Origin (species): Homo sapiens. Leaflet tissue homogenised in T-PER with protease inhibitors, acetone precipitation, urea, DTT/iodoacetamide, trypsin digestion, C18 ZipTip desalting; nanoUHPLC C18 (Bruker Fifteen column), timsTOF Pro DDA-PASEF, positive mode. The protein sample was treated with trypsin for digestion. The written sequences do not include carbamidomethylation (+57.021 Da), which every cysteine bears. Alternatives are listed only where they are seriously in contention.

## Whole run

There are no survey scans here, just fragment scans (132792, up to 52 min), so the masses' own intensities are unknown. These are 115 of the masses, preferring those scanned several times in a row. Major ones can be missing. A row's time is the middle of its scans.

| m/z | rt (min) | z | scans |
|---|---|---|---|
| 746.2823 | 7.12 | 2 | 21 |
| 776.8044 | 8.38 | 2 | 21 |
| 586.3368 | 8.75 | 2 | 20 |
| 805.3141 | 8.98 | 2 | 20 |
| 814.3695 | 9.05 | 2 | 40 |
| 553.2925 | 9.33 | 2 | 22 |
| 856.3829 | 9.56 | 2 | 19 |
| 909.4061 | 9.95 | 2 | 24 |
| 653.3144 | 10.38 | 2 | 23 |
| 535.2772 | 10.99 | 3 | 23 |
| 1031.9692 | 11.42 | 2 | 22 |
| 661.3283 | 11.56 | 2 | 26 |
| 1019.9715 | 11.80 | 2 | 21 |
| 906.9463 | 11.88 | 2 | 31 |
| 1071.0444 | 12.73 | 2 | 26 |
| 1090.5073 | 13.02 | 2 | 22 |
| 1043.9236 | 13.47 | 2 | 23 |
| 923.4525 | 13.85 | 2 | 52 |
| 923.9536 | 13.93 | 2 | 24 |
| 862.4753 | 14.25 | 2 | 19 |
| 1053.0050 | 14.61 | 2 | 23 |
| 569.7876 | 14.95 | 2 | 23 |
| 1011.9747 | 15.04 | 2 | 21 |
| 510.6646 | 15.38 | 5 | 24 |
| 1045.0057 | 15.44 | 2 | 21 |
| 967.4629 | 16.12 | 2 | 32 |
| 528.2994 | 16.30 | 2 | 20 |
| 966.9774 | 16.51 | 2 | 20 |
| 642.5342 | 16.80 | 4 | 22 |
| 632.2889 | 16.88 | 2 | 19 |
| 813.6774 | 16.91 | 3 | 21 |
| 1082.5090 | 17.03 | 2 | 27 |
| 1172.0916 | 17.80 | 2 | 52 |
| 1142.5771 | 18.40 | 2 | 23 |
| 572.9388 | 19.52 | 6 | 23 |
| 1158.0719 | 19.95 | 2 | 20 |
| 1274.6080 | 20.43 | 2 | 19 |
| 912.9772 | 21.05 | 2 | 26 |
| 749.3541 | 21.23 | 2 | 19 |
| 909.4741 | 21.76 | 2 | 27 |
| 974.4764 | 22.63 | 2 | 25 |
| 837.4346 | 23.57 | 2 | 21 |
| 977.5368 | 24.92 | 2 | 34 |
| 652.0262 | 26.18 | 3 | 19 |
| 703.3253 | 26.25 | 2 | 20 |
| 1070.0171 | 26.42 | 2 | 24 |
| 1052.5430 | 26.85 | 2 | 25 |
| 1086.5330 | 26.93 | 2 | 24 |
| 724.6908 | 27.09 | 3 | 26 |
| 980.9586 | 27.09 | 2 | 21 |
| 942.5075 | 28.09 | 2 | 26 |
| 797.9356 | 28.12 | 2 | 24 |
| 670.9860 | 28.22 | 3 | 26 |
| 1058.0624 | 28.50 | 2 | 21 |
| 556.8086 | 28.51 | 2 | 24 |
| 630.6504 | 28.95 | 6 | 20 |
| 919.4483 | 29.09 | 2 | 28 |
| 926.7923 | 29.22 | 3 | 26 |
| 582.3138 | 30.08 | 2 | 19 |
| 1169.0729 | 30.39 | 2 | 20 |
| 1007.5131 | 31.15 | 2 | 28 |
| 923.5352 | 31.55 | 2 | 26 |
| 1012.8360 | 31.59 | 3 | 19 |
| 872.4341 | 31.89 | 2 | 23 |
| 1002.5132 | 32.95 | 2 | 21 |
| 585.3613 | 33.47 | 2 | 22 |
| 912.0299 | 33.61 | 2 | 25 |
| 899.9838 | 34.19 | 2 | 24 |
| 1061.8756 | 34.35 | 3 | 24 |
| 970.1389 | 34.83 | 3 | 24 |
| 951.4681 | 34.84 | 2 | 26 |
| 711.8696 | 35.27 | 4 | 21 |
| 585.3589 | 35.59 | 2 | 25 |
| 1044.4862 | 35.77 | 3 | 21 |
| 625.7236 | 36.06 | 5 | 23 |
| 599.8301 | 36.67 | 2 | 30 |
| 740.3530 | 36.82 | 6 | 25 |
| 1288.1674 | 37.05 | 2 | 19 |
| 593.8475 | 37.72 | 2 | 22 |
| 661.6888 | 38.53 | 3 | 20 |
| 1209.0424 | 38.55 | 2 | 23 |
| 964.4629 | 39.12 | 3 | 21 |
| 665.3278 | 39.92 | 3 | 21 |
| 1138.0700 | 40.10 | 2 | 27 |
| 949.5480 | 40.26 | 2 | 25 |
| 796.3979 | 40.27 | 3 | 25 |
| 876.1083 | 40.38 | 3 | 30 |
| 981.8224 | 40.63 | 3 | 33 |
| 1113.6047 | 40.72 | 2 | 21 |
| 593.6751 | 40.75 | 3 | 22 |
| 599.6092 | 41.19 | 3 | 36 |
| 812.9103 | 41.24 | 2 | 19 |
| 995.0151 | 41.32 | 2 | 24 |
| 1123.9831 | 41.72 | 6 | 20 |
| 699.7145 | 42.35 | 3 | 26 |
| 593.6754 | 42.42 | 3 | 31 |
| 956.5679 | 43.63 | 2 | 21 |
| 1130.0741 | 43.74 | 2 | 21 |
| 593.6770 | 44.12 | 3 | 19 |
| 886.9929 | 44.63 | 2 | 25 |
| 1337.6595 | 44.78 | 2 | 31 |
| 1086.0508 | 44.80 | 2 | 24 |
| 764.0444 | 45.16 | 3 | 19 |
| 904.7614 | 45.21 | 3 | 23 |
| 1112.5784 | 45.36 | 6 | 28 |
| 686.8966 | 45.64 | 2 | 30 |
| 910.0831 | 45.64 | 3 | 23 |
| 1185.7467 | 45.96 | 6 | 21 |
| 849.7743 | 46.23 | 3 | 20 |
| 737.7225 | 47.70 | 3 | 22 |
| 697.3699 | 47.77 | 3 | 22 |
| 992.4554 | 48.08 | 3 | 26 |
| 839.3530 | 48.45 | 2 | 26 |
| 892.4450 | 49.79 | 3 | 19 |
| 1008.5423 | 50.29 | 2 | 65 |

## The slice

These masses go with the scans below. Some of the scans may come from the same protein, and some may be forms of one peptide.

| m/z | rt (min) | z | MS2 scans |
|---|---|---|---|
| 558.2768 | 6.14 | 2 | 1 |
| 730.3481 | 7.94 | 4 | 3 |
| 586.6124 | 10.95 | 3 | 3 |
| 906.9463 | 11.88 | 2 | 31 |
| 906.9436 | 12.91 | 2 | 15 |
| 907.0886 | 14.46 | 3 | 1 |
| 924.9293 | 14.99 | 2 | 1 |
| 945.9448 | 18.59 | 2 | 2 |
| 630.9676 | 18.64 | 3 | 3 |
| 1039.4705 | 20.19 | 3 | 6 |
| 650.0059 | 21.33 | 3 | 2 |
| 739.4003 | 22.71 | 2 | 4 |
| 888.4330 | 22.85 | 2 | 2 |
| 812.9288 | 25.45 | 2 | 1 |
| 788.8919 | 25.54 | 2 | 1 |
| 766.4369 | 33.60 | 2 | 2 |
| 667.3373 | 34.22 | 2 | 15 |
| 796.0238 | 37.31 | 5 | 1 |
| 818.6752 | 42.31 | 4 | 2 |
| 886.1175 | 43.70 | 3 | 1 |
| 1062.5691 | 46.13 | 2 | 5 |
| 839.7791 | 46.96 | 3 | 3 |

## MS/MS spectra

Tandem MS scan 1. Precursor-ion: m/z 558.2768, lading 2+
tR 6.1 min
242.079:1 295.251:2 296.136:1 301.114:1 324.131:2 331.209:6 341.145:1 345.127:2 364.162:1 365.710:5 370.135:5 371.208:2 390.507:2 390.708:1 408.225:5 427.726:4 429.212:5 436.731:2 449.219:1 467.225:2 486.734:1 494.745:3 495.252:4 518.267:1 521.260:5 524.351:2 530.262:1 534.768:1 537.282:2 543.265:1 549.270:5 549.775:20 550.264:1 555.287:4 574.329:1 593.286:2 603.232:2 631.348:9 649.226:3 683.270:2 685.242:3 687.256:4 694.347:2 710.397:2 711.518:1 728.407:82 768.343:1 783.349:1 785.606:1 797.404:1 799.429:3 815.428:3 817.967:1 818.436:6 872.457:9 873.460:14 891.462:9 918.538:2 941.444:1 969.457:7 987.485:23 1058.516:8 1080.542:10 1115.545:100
Ions assigned: 301.114 b4, 331.209 y3, 370.135 b5-18, 408.225 y8^2, 427.726 y9-18^2, 429.212 y4-17, 436.731 y9^2, 521.260 y11-17^2, 549.270 parent-18^2, 574.329 y5, 631.348 y6, 710.397 y7-18, 728.407 y7, 815.428 y8, 872.457 y9, 941.444 b11, 969.457 y10-18, 987.485 y10, 1058.516 y11, 1115.545 parent
Putative peptide: GADGSPGKDGVR (confidence 0.99)
Source protein: Collagen alpha-1(I) chain (COL1A1, P02452)

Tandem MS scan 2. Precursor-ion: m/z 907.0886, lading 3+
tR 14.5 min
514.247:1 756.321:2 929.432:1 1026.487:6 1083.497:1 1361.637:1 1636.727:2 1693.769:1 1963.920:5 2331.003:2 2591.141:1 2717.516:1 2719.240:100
Ions assigned: 756.321 b8, 929.432 y10, 1026.487 y11, 1083.497 y12, 1636.727 b18, 1693.769 b19, 1963.920 y22, 2591.141 y28, 2719.240 parent
Putative peptide: GAP[Oxidation]GDRGEP[Oxidation]GPP[Oxidation]GPAGFAGPP[Oxidation]GADGQP[Oxidation]GAK (confidence 0.30)
Source protein: Collagen alpha-1(I) chain (COL1A1, P02452), if the peptide is right

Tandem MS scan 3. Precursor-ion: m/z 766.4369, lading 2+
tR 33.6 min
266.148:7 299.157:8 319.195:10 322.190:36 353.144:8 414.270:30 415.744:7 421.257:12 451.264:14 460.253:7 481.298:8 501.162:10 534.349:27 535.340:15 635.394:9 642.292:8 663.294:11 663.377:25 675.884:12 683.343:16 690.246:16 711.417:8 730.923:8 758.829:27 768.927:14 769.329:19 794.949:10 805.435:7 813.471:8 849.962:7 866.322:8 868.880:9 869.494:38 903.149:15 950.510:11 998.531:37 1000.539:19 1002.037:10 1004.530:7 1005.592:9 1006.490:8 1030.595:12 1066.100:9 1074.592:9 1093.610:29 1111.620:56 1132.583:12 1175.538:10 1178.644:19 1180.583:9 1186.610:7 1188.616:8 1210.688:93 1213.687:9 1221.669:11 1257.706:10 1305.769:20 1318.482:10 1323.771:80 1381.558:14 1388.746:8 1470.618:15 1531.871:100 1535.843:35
Ions assigned: 322.190 b3, 421.257 b4, 451.264 y3, 534.349 b5, 635.394 a6, 663.377 b6, 711.417 y5, 730.923 y12^2, 869.494 y7, 950.510 b9-18, 998.531 y8, 1093.610 y9-18, 1111.620 y9, 1210.688 y10, 1305.769 y11-18, 1323.771 y11, 1531.871 parent
Putative peptide: AHLVIEGTFIYLR (confidence 0.99)
Source protein: Collagen alpha-1(XV) chain (COL15A1, P39059)

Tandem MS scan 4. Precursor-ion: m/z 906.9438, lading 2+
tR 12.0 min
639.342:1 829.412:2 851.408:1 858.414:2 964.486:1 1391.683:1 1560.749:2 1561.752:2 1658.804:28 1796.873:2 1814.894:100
Ions assigned: no ion series assigned
Putative peptide: no peptide assigned

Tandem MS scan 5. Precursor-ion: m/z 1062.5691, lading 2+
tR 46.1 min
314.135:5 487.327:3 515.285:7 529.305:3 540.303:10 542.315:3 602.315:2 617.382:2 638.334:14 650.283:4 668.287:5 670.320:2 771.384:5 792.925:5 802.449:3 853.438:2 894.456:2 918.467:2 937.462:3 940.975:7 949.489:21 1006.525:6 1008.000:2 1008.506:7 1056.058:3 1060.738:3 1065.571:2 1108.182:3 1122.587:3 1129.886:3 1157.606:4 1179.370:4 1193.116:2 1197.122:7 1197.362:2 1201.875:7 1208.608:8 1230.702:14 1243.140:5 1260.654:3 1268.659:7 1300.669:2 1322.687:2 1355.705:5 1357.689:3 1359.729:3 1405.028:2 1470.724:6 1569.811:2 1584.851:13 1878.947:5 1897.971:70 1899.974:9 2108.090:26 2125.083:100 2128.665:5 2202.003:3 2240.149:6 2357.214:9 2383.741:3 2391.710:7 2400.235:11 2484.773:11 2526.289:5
Ions assigned: 314.135 int(PDT), 487.327 y4, 540.303 b5, 668.287 int(PDTPQE), 670.320 int(PQEPFA), 792.925 y13^2, 802.449 y6, 894.456 b8, 940.975 y16-17^2, 949.489 y16^2, 1230.702 y10, 1322.687 b12, 1359.729 y11, 1584.851 y13, 1897.971 y16
Putative peptide: ILPDTPQEPFALWEILNK (confidence 0.90)
Source protein: Collagen alpha-1(XIV) chain (COL14A1, Q05707)

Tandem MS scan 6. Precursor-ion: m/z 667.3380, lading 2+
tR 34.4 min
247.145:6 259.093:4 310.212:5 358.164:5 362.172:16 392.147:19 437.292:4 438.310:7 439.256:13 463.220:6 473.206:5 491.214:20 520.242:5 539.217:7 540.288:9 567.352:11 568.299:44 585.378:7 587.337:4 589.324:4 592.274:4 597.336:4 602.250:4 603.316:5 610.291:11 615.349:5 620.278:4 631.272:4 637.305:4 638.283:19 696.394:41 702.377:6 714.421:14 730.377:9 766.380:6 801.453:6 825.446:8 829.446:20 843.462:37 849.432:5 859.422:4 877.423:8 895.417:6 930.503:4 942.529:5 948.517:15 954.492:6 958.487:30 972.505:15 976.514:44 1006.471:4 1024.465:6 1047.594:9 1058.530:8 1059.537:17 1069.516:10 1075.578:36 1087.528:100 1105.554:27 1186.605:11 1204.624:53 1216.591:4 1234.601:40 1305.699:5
Ions assigned: 247.145 b2, 362.172 b3, 603.316 b5, 859.422 y8, 930.503 a8, 954.492 y9-18, 958.487 b8, 972.505 y9, 1069.516 y10-18, 1087.528 y10, 1216.591 y11-18, 1234.601 y11
Putative peptide: VFDLQQNLGSVN (confidence 0.95)
Source protein: Laminin subunit alpha-5 (LAMA5, O15230)

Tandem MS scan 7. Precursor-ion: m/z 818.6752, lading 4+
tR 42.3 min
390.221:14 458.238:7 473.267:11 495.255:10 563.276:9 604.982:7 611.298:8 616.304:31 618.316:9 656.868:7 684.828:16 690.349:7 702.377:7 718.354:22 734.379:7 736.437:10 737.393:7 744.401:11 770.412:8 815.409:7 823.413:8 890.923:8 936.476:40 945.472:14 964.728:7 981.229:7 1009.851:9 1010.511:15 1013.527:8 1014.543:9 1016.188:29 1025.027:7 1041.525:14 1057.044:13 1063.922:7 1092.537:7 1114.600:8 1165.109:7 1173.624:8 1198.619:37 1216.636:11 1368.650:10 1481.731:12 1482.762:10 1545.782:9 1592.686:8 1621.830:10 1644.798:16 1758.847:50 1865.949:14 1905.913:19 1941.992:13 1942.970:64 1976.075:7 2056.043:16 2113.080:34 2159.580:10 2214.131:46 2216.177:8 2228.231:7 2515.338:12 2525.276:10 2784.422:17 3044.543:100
Ions assigned: 611.298 y11^2, 616.304 y6, 684.828 y12^2, 744.401 y7, 936.476 y16^2, 945.472 b9, 1041.525 b10-17, 1057.044 y19^2, 1092.537 y10, 1198.619 b12-18, 1216.636 b12, 1368.650 y12, 1481.731 y13, 1644.798 y14, 1758.847 y15, 1942.970 y17, 2056.043 y18, 2113.080 y19, 2214.131 y20, 2525.276 y23-17, 2784.422 y26, 3044.543 y28
Putative peptide: NLPYKGGNTLTGLALNYIFENSFKPEAGSR (confidence 0.99)
Source protein: Collagen alpha-1(XIV) chain (COL14A1, Q05707)

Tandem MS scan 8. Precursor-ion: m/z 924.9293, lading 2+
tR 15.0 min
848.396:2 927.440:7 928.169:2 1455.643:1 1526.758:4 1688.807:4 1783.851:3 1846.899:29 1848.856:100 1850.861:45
Ions assigned: no ion series assigned
Putative peptide: unidentified

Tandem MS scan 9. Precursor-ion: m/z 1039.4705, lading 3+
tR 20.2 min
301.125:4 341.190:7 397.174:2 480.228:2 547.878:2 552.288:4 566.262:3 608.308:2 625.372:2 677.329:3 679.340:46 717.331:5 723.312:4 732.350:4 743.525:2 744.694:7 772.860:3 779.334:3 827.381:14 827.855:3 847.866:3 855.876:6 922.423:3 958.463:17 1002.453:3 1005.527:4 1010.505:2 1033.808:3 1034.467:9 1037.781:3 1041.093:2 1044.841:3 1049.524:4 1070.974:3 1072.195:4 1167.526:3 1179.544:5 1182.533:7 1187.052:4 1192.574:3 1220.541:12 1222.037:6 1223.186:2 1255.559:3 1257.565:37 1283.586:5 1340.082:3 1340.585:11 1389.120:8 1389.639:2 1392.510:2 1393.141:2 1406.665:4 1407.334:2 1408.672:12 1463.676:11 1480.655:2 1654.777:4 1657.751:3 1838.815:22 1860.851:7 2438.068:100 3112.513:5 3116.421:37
Ions assigned: 397.174 int(PP[Oxidation]GE), 608.308 b7, 679.340 b8, 717.331 y7, 827.381 y9-18, 855.876 y18^2, 1033.808 parent-17^3, 1257.565 y13, 1283.586 y27^2, 1340.082 y28^2, 1389.639 b15-17, 1406.665 b15, 1463.676 b16, 1838.815 y19, 2438.068 y25, 3116.421 parent
Putative peptide: GLP[Oxidation]GPP[Oxidation]GAP[Oxidation]GPQGFQGPP[Oxidation]GEP[Oxidation]GEP[Oxidation]GASGPM[Oxidation]GPR (confidence 0.35)
Source protein: Collagen alpha-1(I) chain (COL1A1, P02452), if the peptide is right

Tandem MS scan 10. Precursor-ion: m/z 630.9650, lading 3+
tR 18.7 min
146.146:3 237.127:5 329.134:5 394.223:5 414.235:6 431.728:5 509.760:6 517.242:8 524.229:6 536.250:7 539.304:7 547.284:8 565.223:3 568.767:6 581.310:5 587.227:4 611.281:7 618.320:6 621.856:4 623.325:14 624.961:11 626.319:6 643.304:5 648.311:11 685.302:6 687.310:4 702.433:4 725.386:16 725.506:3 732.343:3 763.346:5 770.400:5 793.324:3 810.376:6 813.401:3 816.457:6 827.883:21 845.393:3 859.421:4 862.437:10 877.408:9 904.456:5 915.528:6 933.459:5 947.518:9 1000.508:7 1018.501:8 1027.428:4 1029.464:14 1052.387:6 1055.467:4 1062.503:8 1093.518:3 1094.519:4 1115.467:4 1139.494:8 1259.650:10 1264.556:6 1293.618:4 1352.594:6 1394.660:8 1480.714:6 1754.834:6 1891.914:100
Ions assigned: 394.223 y3-17, 431.728 y6^2, 539.304 y4, 624.961 parent-18^3, 685.302 b6, 725.386 y5, 763.346 y12^2, 827.883 y13^2, 862.437 y6, 877.408 y14^2, 1029.464 b9, 1093.518 y8, 1293.618 y10, 1352.594 b11, 1394.660 y11
Putative peptide: HVEMTSLCAHWQVHR (confidence 0.99)
Source protein: Collagen alpha-1(XIV) chain (COL14A1, Q05707)

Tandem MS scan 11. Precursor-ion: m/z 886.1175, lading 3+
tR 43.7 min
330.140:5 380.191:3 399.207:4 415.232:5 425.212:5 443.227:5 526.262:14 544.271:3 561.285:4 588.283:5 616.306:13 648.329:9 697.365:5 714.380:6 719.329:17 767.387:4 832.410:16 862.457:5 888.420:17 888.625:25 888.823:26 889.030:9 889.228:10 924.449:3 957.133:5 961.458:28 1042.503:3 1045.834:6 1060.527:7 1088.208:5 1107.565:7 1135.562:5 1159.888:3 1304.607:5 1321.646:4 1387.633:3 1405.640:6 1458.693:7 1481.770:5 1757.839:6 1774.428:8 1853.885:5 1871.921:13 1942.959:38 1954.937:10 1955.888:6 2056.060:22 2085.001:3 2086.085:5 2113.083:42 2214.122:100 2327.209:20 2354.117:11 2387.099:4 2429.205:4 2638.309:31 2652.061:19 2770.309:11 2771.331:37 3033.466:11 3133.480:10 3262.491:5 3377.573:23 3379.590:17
Against scan 7, this peptide measures about 615.34 Da lighter. The peaks in common include that scan's y6, y17, y18, y19 and y20. Shifted by that mass: that scan's b9 to 330.140 (b4 here).
Ions assigned: 330.140 b4, 415.232 a5, 425.212 b5-18, 443.227 b5, 526.262 b6-18, 544.271 b6, 616.306 y6, 697.365 b8-17, 714.380 b8, 961.458 y9-17, 1060.527 b20-18^2, 1107.565 y20^2, 1853.885 y16-18, 1871.921 y16, 1942.959 y17, 2056.060 y18, 2113.083 y19, 2214.122 y20, 2327.209 y21
Putative peptide: GGNTLTGLALNYIFENSFKPEAGSR (confidence 0.90)
Source protein: Collagen alpha-1(XIV) chain (COL14A1, Q05707)

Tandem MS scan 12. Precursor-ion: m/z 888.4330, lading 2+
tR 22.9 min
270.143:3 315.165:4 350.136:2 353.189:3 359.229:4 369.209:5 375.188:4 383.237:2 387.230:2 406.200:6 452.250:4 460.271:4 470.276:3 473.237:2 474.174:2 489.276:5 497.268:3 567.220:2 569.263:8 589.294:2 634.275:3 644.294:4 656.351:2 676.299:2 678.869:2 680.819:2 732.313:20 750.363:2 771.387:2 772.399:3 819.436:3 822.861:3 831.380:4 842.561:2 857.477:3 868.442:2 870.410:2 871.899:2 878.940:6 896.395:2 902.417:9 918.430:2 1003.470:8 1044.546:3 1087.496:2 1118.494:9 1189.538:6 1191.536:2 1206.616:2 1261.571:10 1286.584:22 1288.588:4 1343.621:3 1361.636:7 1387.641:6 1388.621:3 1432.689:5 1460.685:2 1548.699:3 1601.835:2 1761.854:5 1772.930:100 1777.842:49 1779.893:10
Ions assigned: 270.143 b3-18, 359.229 a4, 369.209 b4-18, 387.230 b4, 732.313 y5, 831.380 y6, 902.417 y7, 1003.470 y8, 1044.546 b11, 1118.494 y9, 1288.588 y11
Putative peptide: LSSVTAVDTAVYYCAR (confidence 0.90)
Source protein: Immunoglobulin heavy variable 4-28 (IGHV4-28, A0A0C4DH34)

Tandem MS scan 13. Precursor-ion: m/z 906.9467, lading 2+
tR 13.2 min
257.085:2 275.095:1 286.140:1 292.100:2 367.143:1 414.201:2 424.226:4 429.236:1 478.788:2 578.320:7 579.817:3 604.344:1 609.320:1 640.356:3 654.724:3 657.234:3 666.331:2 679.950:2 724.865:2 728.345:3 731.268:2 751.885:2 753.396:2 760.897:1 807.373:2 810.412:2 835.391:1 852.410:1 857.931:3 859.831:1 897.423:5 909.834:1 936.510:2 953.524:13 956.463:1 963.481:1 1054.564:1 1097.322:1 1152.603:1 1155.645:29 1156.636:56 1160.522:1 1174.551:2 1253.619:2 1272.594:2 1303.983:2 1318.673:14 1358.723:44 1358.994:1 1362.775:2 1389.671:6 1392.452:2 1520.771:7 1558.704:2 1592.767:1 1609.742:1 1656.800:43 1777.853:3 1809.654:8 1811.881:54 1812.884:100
Ions assigned: no ion series assigned
Putative peptide: not identified

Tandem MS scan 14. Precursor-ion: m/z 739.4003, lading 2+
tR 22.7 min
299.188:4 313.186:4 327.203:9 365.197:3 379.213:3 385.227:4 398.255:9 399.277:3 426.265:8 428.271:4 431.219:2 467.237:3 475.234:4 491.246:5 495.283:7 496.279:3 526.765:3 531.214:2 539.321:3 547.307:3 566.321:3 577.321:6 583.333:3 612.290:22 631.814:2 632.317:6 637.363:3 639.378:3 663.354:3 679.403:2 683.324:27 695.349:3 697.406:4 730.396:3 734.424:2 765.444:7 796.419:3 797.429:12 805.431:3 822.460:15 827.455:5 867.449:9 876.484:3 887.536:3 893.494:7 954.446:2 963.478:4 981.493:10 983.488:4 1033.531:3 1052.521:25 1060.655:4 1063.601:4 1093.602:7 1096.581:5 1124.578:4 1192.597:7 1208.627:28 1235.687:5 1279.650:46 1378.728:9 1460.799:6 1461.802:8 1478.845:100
Ions assigned: 327.203 b4, 365.197 int(AHR), 426.265 b5, 475.234 y3, 491.246 y8^2, 526.765 y9^2, 612.290 y4, 631.814 y12-17^2, 683.324 y5, 730.396 parent-18^2, 796.419 y6, 867.449 y7, 981.493 y8, 1052.521 y9, 1208.627 y11, 1279.650 y12, 1378.728 y13
Putative peptide: VVAGVANALAHRYH (confidence 0.90)
Source protein: Hemoglobin subunit beta (HBB, P02070, Bos taurus) (or a close relative), a common contaminant

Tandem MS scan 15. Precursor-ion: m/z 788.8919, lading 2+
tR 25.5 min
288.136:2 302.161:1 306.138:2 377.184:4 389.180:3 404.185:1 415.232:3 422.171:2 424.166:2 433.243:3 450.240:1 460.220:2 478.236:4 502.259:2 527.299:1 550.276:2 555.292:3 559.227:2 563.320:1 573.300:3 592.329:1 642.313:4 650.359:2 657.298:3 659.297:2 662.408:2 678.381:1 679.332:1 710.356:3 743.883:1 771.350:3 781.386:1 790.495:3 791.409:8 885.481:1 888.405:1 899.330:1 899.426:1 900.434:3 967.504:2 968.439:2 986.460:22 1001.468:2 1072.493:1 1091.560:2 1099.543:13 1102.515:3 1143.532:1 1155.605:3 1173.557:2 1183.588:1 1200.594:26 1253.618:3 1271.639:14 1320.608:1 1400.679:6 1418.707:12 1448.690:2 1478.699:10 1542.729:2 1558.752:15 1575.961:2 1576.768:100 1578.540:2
Ions assigned: no ion series assigned
Putative peptide: unidentified

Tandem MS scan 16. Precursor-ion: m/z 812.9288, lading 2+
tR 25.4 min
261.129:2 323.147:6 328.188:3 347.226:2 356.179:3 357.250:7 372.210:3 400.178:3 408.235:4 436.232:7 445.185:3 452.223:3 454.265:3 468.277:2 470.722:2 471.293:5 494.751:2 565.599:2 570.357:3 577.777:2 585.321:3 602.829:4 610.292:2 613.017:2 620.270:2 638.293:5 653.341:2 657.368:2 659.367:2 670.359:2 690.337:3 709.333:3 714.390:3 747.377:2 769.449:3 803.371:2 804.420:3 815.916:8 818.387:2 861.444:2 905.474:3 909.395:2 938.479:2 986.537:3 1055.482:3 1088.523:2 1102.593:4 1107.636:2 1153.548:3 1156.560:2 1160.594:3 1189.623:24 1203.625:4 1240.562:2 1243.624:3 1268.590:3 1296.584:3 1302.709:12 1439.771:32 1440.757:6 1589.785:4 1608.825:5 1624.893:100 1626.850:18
Ions assigned: 323.147 b3, 357.250 y3, 408.235 a4, 436.232 b4, 454.265 y4-17, 471.293 y4, 570.357 y5, 577.777 b11^2, 610.292 a6, 620.270 b6-18, 638.293 b6, 709.333 b7, 769.449 y7, 804.420 parent-17^2, 1055.482 b10, 1102.593 y10, 1189.623 y11, 1268.590 b12, 1302.709 y12, 1439.771 y13
Putative peptide: GQHLSDAFAQVNPLK (confidence 0.99)
Source protein: Glutathione S-transferase theta-1 (GSTT1, P30711)

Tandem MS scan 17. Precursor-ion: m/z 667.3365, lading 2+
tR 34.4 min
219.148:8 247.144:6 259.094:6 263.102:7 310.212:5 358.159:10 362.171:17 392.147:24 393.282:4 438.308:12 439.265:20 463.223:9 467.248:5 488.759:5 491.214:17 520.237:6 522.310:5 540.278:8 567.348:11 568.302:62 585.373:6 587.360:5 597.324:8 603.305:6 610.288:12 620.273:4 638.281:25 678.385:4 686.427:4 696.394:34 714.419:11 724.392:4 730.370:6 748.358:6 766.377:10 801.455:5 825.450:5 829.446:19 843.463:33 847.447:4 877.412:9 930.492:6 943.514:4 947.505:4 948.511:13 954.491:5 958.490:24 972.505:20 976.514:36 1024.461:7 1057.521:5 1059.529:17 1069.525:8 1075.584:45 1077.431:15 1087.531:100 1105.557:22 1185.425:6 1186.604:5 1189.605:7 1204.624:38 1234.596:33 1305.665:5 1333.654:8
Ions assigned: 219.148 a2, 247.144 b2, 362.171 b3, 603.305 b5, 930.492 a8, 954.491 y9-18, 958.490 b8, 972.505 y9, 1069.525 y10-18, 1087.531 y10, 1234.596 y11
Putative peptide: VFDLQQNLGSVN (confidence 0.30)
Source protein: Laminin subunit alpha-5 (LAMA5, O15230), if the peptide is right

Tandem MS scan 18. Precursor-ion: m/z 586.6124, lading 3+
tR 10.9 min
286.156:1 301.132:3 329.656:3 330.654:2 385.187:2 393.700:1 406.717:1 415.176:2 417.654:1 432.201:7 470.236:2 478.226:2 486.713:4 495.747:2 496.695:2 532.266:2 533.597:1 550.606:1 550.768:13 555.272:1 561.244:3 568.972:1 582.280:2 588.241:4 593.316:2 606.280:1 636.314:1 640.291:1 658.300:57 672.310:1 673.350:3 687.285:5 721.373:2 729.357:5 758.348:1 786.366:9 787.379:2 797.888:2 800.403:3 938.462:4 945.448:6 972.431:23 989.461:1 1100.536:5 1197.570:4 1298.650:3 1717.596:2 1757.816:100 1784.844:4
Ions assigned: 286.156 int(VW), 301.132 b2, 329.656 y5^2, 385.187 y6-17^2, 393.700 y6^2, 415.176 y3-17, 432.201 y3, 478.226 y7-17^2, 486.713 b7^2, 550.768 b8^2, 561.244 y4, 640.291 y5-18, 658.300 y5, 687.285 b5, 729.357 y11^2, 786.366 b6, 797.888 y12^2, 972.431 b7, 1100.536 b8, 1197.570 b9, 1757.816 parent
Putative peptide: YHDRDVWKPEPCR (confidence 0.99)
Source protein: Collagen alpha-1(I) chain (COL1A1, P02452)

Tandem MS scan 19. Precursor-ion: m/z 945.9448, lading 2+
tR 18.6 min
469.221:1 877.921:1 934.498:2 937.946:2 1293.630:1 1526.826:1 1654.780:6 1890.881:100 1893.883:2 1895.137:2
Ions assigned: 1293.630 y10, 1654.780 y13, 1890.881 parent
Putative peptide: HVEMTSLCAHWQVHR (confidence 0.60)
Source protein: Collagen alpha-1(XIV) chain (COL14A1, Q05707), if the peptide is right

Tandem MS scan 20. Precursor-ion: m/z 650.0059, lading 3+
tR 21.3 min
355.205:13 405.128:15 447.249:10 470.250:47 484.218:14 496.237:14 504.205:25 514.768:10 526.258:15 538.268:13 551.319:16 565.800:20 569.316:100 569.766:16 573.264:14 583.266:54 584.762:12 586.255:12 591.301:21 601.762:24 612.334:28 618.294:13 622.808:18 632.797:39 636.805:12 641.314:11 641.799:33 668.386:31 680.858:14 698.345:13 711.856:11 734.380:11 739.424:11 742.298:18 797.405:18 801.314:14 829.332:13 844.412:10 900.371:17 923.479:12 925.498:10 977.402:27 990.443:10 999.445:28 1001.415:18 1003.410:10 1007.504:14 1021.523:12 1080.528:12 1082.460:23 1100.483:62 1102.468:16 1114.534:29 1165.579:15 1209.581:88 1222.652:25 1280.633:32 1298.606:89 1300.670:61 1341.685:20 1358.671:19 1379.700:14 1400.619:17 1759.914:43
Ions assigned: 470.250 y4, 569.316 y5, 668.386 y6, 739.424 y7, 925.498 y9, 1209.581 b11, 1222.652 y12, 1280.633 b12, 1341.685 y13-18, 1379.700 b13, 1759.914 y16
Putative peptide: STTWLHPVTGEAVVTGHR (confidence 0.90)
Source protein: Pleckstrin homology domain-containing family A member 5 (PLEKHA5, Q9HAU0)

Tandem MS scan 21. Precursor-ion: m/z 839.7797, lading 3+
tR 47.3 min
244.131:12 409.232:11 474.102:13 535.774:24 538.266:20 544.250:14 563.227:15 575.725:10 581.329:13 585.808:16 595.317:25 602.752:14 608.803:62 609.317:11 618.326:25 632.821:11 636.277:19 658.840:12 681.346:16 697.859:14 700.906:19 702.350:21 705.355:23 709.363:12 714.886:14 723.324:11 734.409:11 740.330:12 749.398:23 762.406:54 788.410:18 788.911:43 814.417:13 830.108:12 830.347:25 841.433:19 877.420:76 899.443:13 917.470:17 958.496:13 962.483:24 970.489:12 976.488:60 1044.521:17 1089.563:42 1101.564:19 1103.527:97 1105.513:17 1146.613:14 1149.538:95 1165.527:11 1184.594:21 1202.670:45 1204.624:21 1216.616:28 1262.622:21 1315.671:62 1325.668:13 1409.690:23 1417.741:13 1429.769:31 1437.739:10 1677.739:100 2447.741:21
Ions assigned: 581.329 int(PAIADI), 618.326 y5, 636.277 b5, 705.355 y6, 877.420 y8, 899.443 b8-18, 917.470 b8, 970.489 b9-18, 976.488 y9, 1089.563 y10, 1103.527 b10, 1202.670 y11, 1216.616 b11, 1315.671 b12
Putative peptide: FVCQTPAIADIVILVDGSWSIGR (confidence 0.90)
Source protein: Collagen alpha-1(XIV) chain (COL14A1, Q05707)

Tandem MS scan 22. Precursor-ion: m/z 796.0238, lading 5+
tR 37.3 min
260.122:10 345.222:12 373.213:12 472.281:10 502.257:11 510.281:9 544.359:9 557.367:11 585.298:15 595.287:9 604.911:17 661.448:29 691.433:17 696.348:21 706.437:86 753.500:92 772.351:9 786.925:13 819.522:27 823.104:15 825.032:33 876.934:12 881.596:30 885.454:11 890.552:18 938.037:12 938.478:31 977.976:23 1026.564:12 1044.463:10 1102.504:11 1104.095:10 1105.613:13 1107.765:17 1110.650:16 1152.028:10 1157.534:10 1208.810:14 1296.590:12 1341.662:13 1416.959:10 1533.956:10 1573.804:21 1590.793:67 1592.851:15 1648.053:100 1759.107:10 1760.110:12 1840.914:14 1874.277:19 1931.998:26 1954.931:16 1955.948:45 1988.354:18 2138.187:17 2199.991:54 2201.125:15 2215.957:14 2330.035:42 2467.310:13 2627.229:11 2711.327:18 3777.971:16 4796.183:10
Ions assigned: no ion series assigned
Putative peptide: none found

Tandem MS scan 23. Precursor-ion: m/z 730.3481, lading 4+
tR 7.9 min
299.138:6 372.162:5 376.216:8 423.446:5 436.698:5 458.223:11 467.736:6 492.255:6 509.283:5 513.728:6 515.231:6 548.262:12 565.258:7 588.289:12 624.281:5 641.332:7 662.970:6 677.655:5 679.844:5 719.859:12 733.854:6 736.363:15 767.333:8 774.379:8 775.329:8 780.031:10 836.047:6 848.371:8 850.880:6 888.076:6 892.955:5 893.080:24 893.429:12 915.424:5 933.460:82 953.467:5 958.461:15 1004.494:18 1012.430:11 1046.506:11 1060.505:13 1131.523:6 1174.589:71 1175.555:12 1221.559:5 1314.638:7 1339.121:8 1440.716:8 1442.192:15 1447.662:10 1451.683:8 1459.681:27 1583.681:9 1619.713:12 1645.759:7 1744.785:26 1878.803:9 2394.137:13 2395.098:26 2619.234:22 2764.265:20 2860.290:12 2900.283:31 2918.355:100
Ions assigned: 299.138 b4, 376.216 y4, 458.223 y10-18^2, 548.262 y6, 780.031 y26^3, 848.371 b29^3, 893.080 y30^3, 933.460 y10, 1004.494 y11, 1339.121 y30^2, 1447.662 y16, 1459.681 parent^2, 1744.785 b20, 2395.098 y27, 2764.265 y31, 2918.355 parent
Putative peptide: GPSGPQGP[Oxidation]GGPP[Oxidation]GPKGNSGEP[Oxidation]GAP[Oxidation]GSKGDTGAK (confidence 0.20); alternatively GPSGPQGPGGPP[Oxidation]GP[Oxidation]KGNSGEP[Oxidation]GAP[Oxidation]GSKGDTGAK (confidence 0.05); alternatively GPSGPQGPGGP[Oxidation]P[Oxidation]GPKGNSGEP[Oxidation]GAP[Oxidation]GSKGDTGAK (confidence 0.05)
Source protein: Collagen alpha-1(I) chain (COL1A1, P02452), if the peptide is right

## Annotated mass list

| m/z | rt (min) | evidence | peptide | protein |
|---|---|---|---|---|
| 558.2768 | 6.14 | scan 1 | GADGSPGKDGVR | COL1A1 |
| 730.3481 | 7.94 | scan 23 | GPSGPQGP[Oxidation]GGPP[Oxidation]GPKGNSGEP[Oxidation]GAP[Oxidation]GSKGDTGAK (only a guess) | COL1A1, if the peptide is right |
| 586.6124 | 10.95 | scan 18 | YHDRDVWKPEPCR | COL1A1 |
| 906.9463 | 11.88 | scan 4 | unknown | - |
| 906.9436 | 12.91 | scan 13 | unknown | - |
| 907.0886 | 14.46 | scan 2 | GAP[Oxidation]GDRGEP[Oxidation]GPP[Oxidation]GPAGFAGPP[Oxidation]GADGQP[Oxidation]GAK (only a guess) | COL1A1, if the peptide is right |
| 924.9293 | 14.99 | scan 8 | unknown | - |
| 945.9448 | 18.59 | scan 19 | HVEMTSLCAHWQVHR (uncertain) | COL14A1, if the peptide is right |
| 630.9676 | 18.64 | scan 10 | HVEMTSLCAHWQVHR | COL14A1 |
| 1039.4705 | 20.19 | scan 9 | GLP[Oxidation]GPP[Oxidation]GAP[Oxidation]GPQGFQGPP[Oxidation]GEP[Oxidation]GEP[Oxidation]GASGPM[Oxidation]GPR (only a guess) | COL1A1, if the peptide is right |
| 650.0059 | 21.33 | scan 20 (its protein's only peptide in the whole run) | STTWLHPVTGEAVVTGHR | PLEKHA5 (rests on one peptide) |
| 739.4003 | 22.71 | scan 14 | VVAGVANALAHRYH | HBB of Bos taurus (or a close relative), a contaminant |
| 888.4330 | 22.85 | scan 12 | LSSVTAVDTAVYYCAR | IGHV4-28 |
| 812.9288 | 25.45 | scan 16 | GQHLSDAFAQVNPLK | GSTT1 |
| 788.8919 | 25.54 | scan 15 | unknown | - |
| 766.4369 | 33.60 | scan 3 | AHLVIEGTFIYLR | COL15A1 |
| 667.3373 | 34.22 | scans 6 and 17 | VFDLQQNLGSVN | LAMA5 |
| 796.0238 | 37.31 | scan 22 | unknown | - |
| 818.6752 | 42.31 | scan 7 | NLPYKGGNTLTGLALNYIFENSFKPEAGSR | COL14A1 |
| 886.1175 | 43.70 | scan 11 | GGNTLTGLALNYIFENSFKPEAGSR | COL14A1 |
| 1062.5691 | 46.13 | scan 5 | ILPDTPQEPFALWEILNK | COL14A1 |
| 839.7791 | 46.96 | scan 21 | FVCQTPAIADIVILVDGSWSIGR | COL14A1 |

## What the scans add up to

- Scans 1 and 18: 2 peptides of Collagen alpha-1(I) chain (COL1A1, P02452). These scans cover residues 47-59 and 752-763 of its 1464 residues. Scans 2, 9 and 23 may belong here too.
- Scans 5, 7, 10, 11 and 21: 5 peptides of Collagen alpha-1(XIV) chain (COL14A1, Q05707). These scans cover residues 149-171, 227-256, 929-943 and 1294-1311 of its 1796 residues. Scan 19 may belong here too.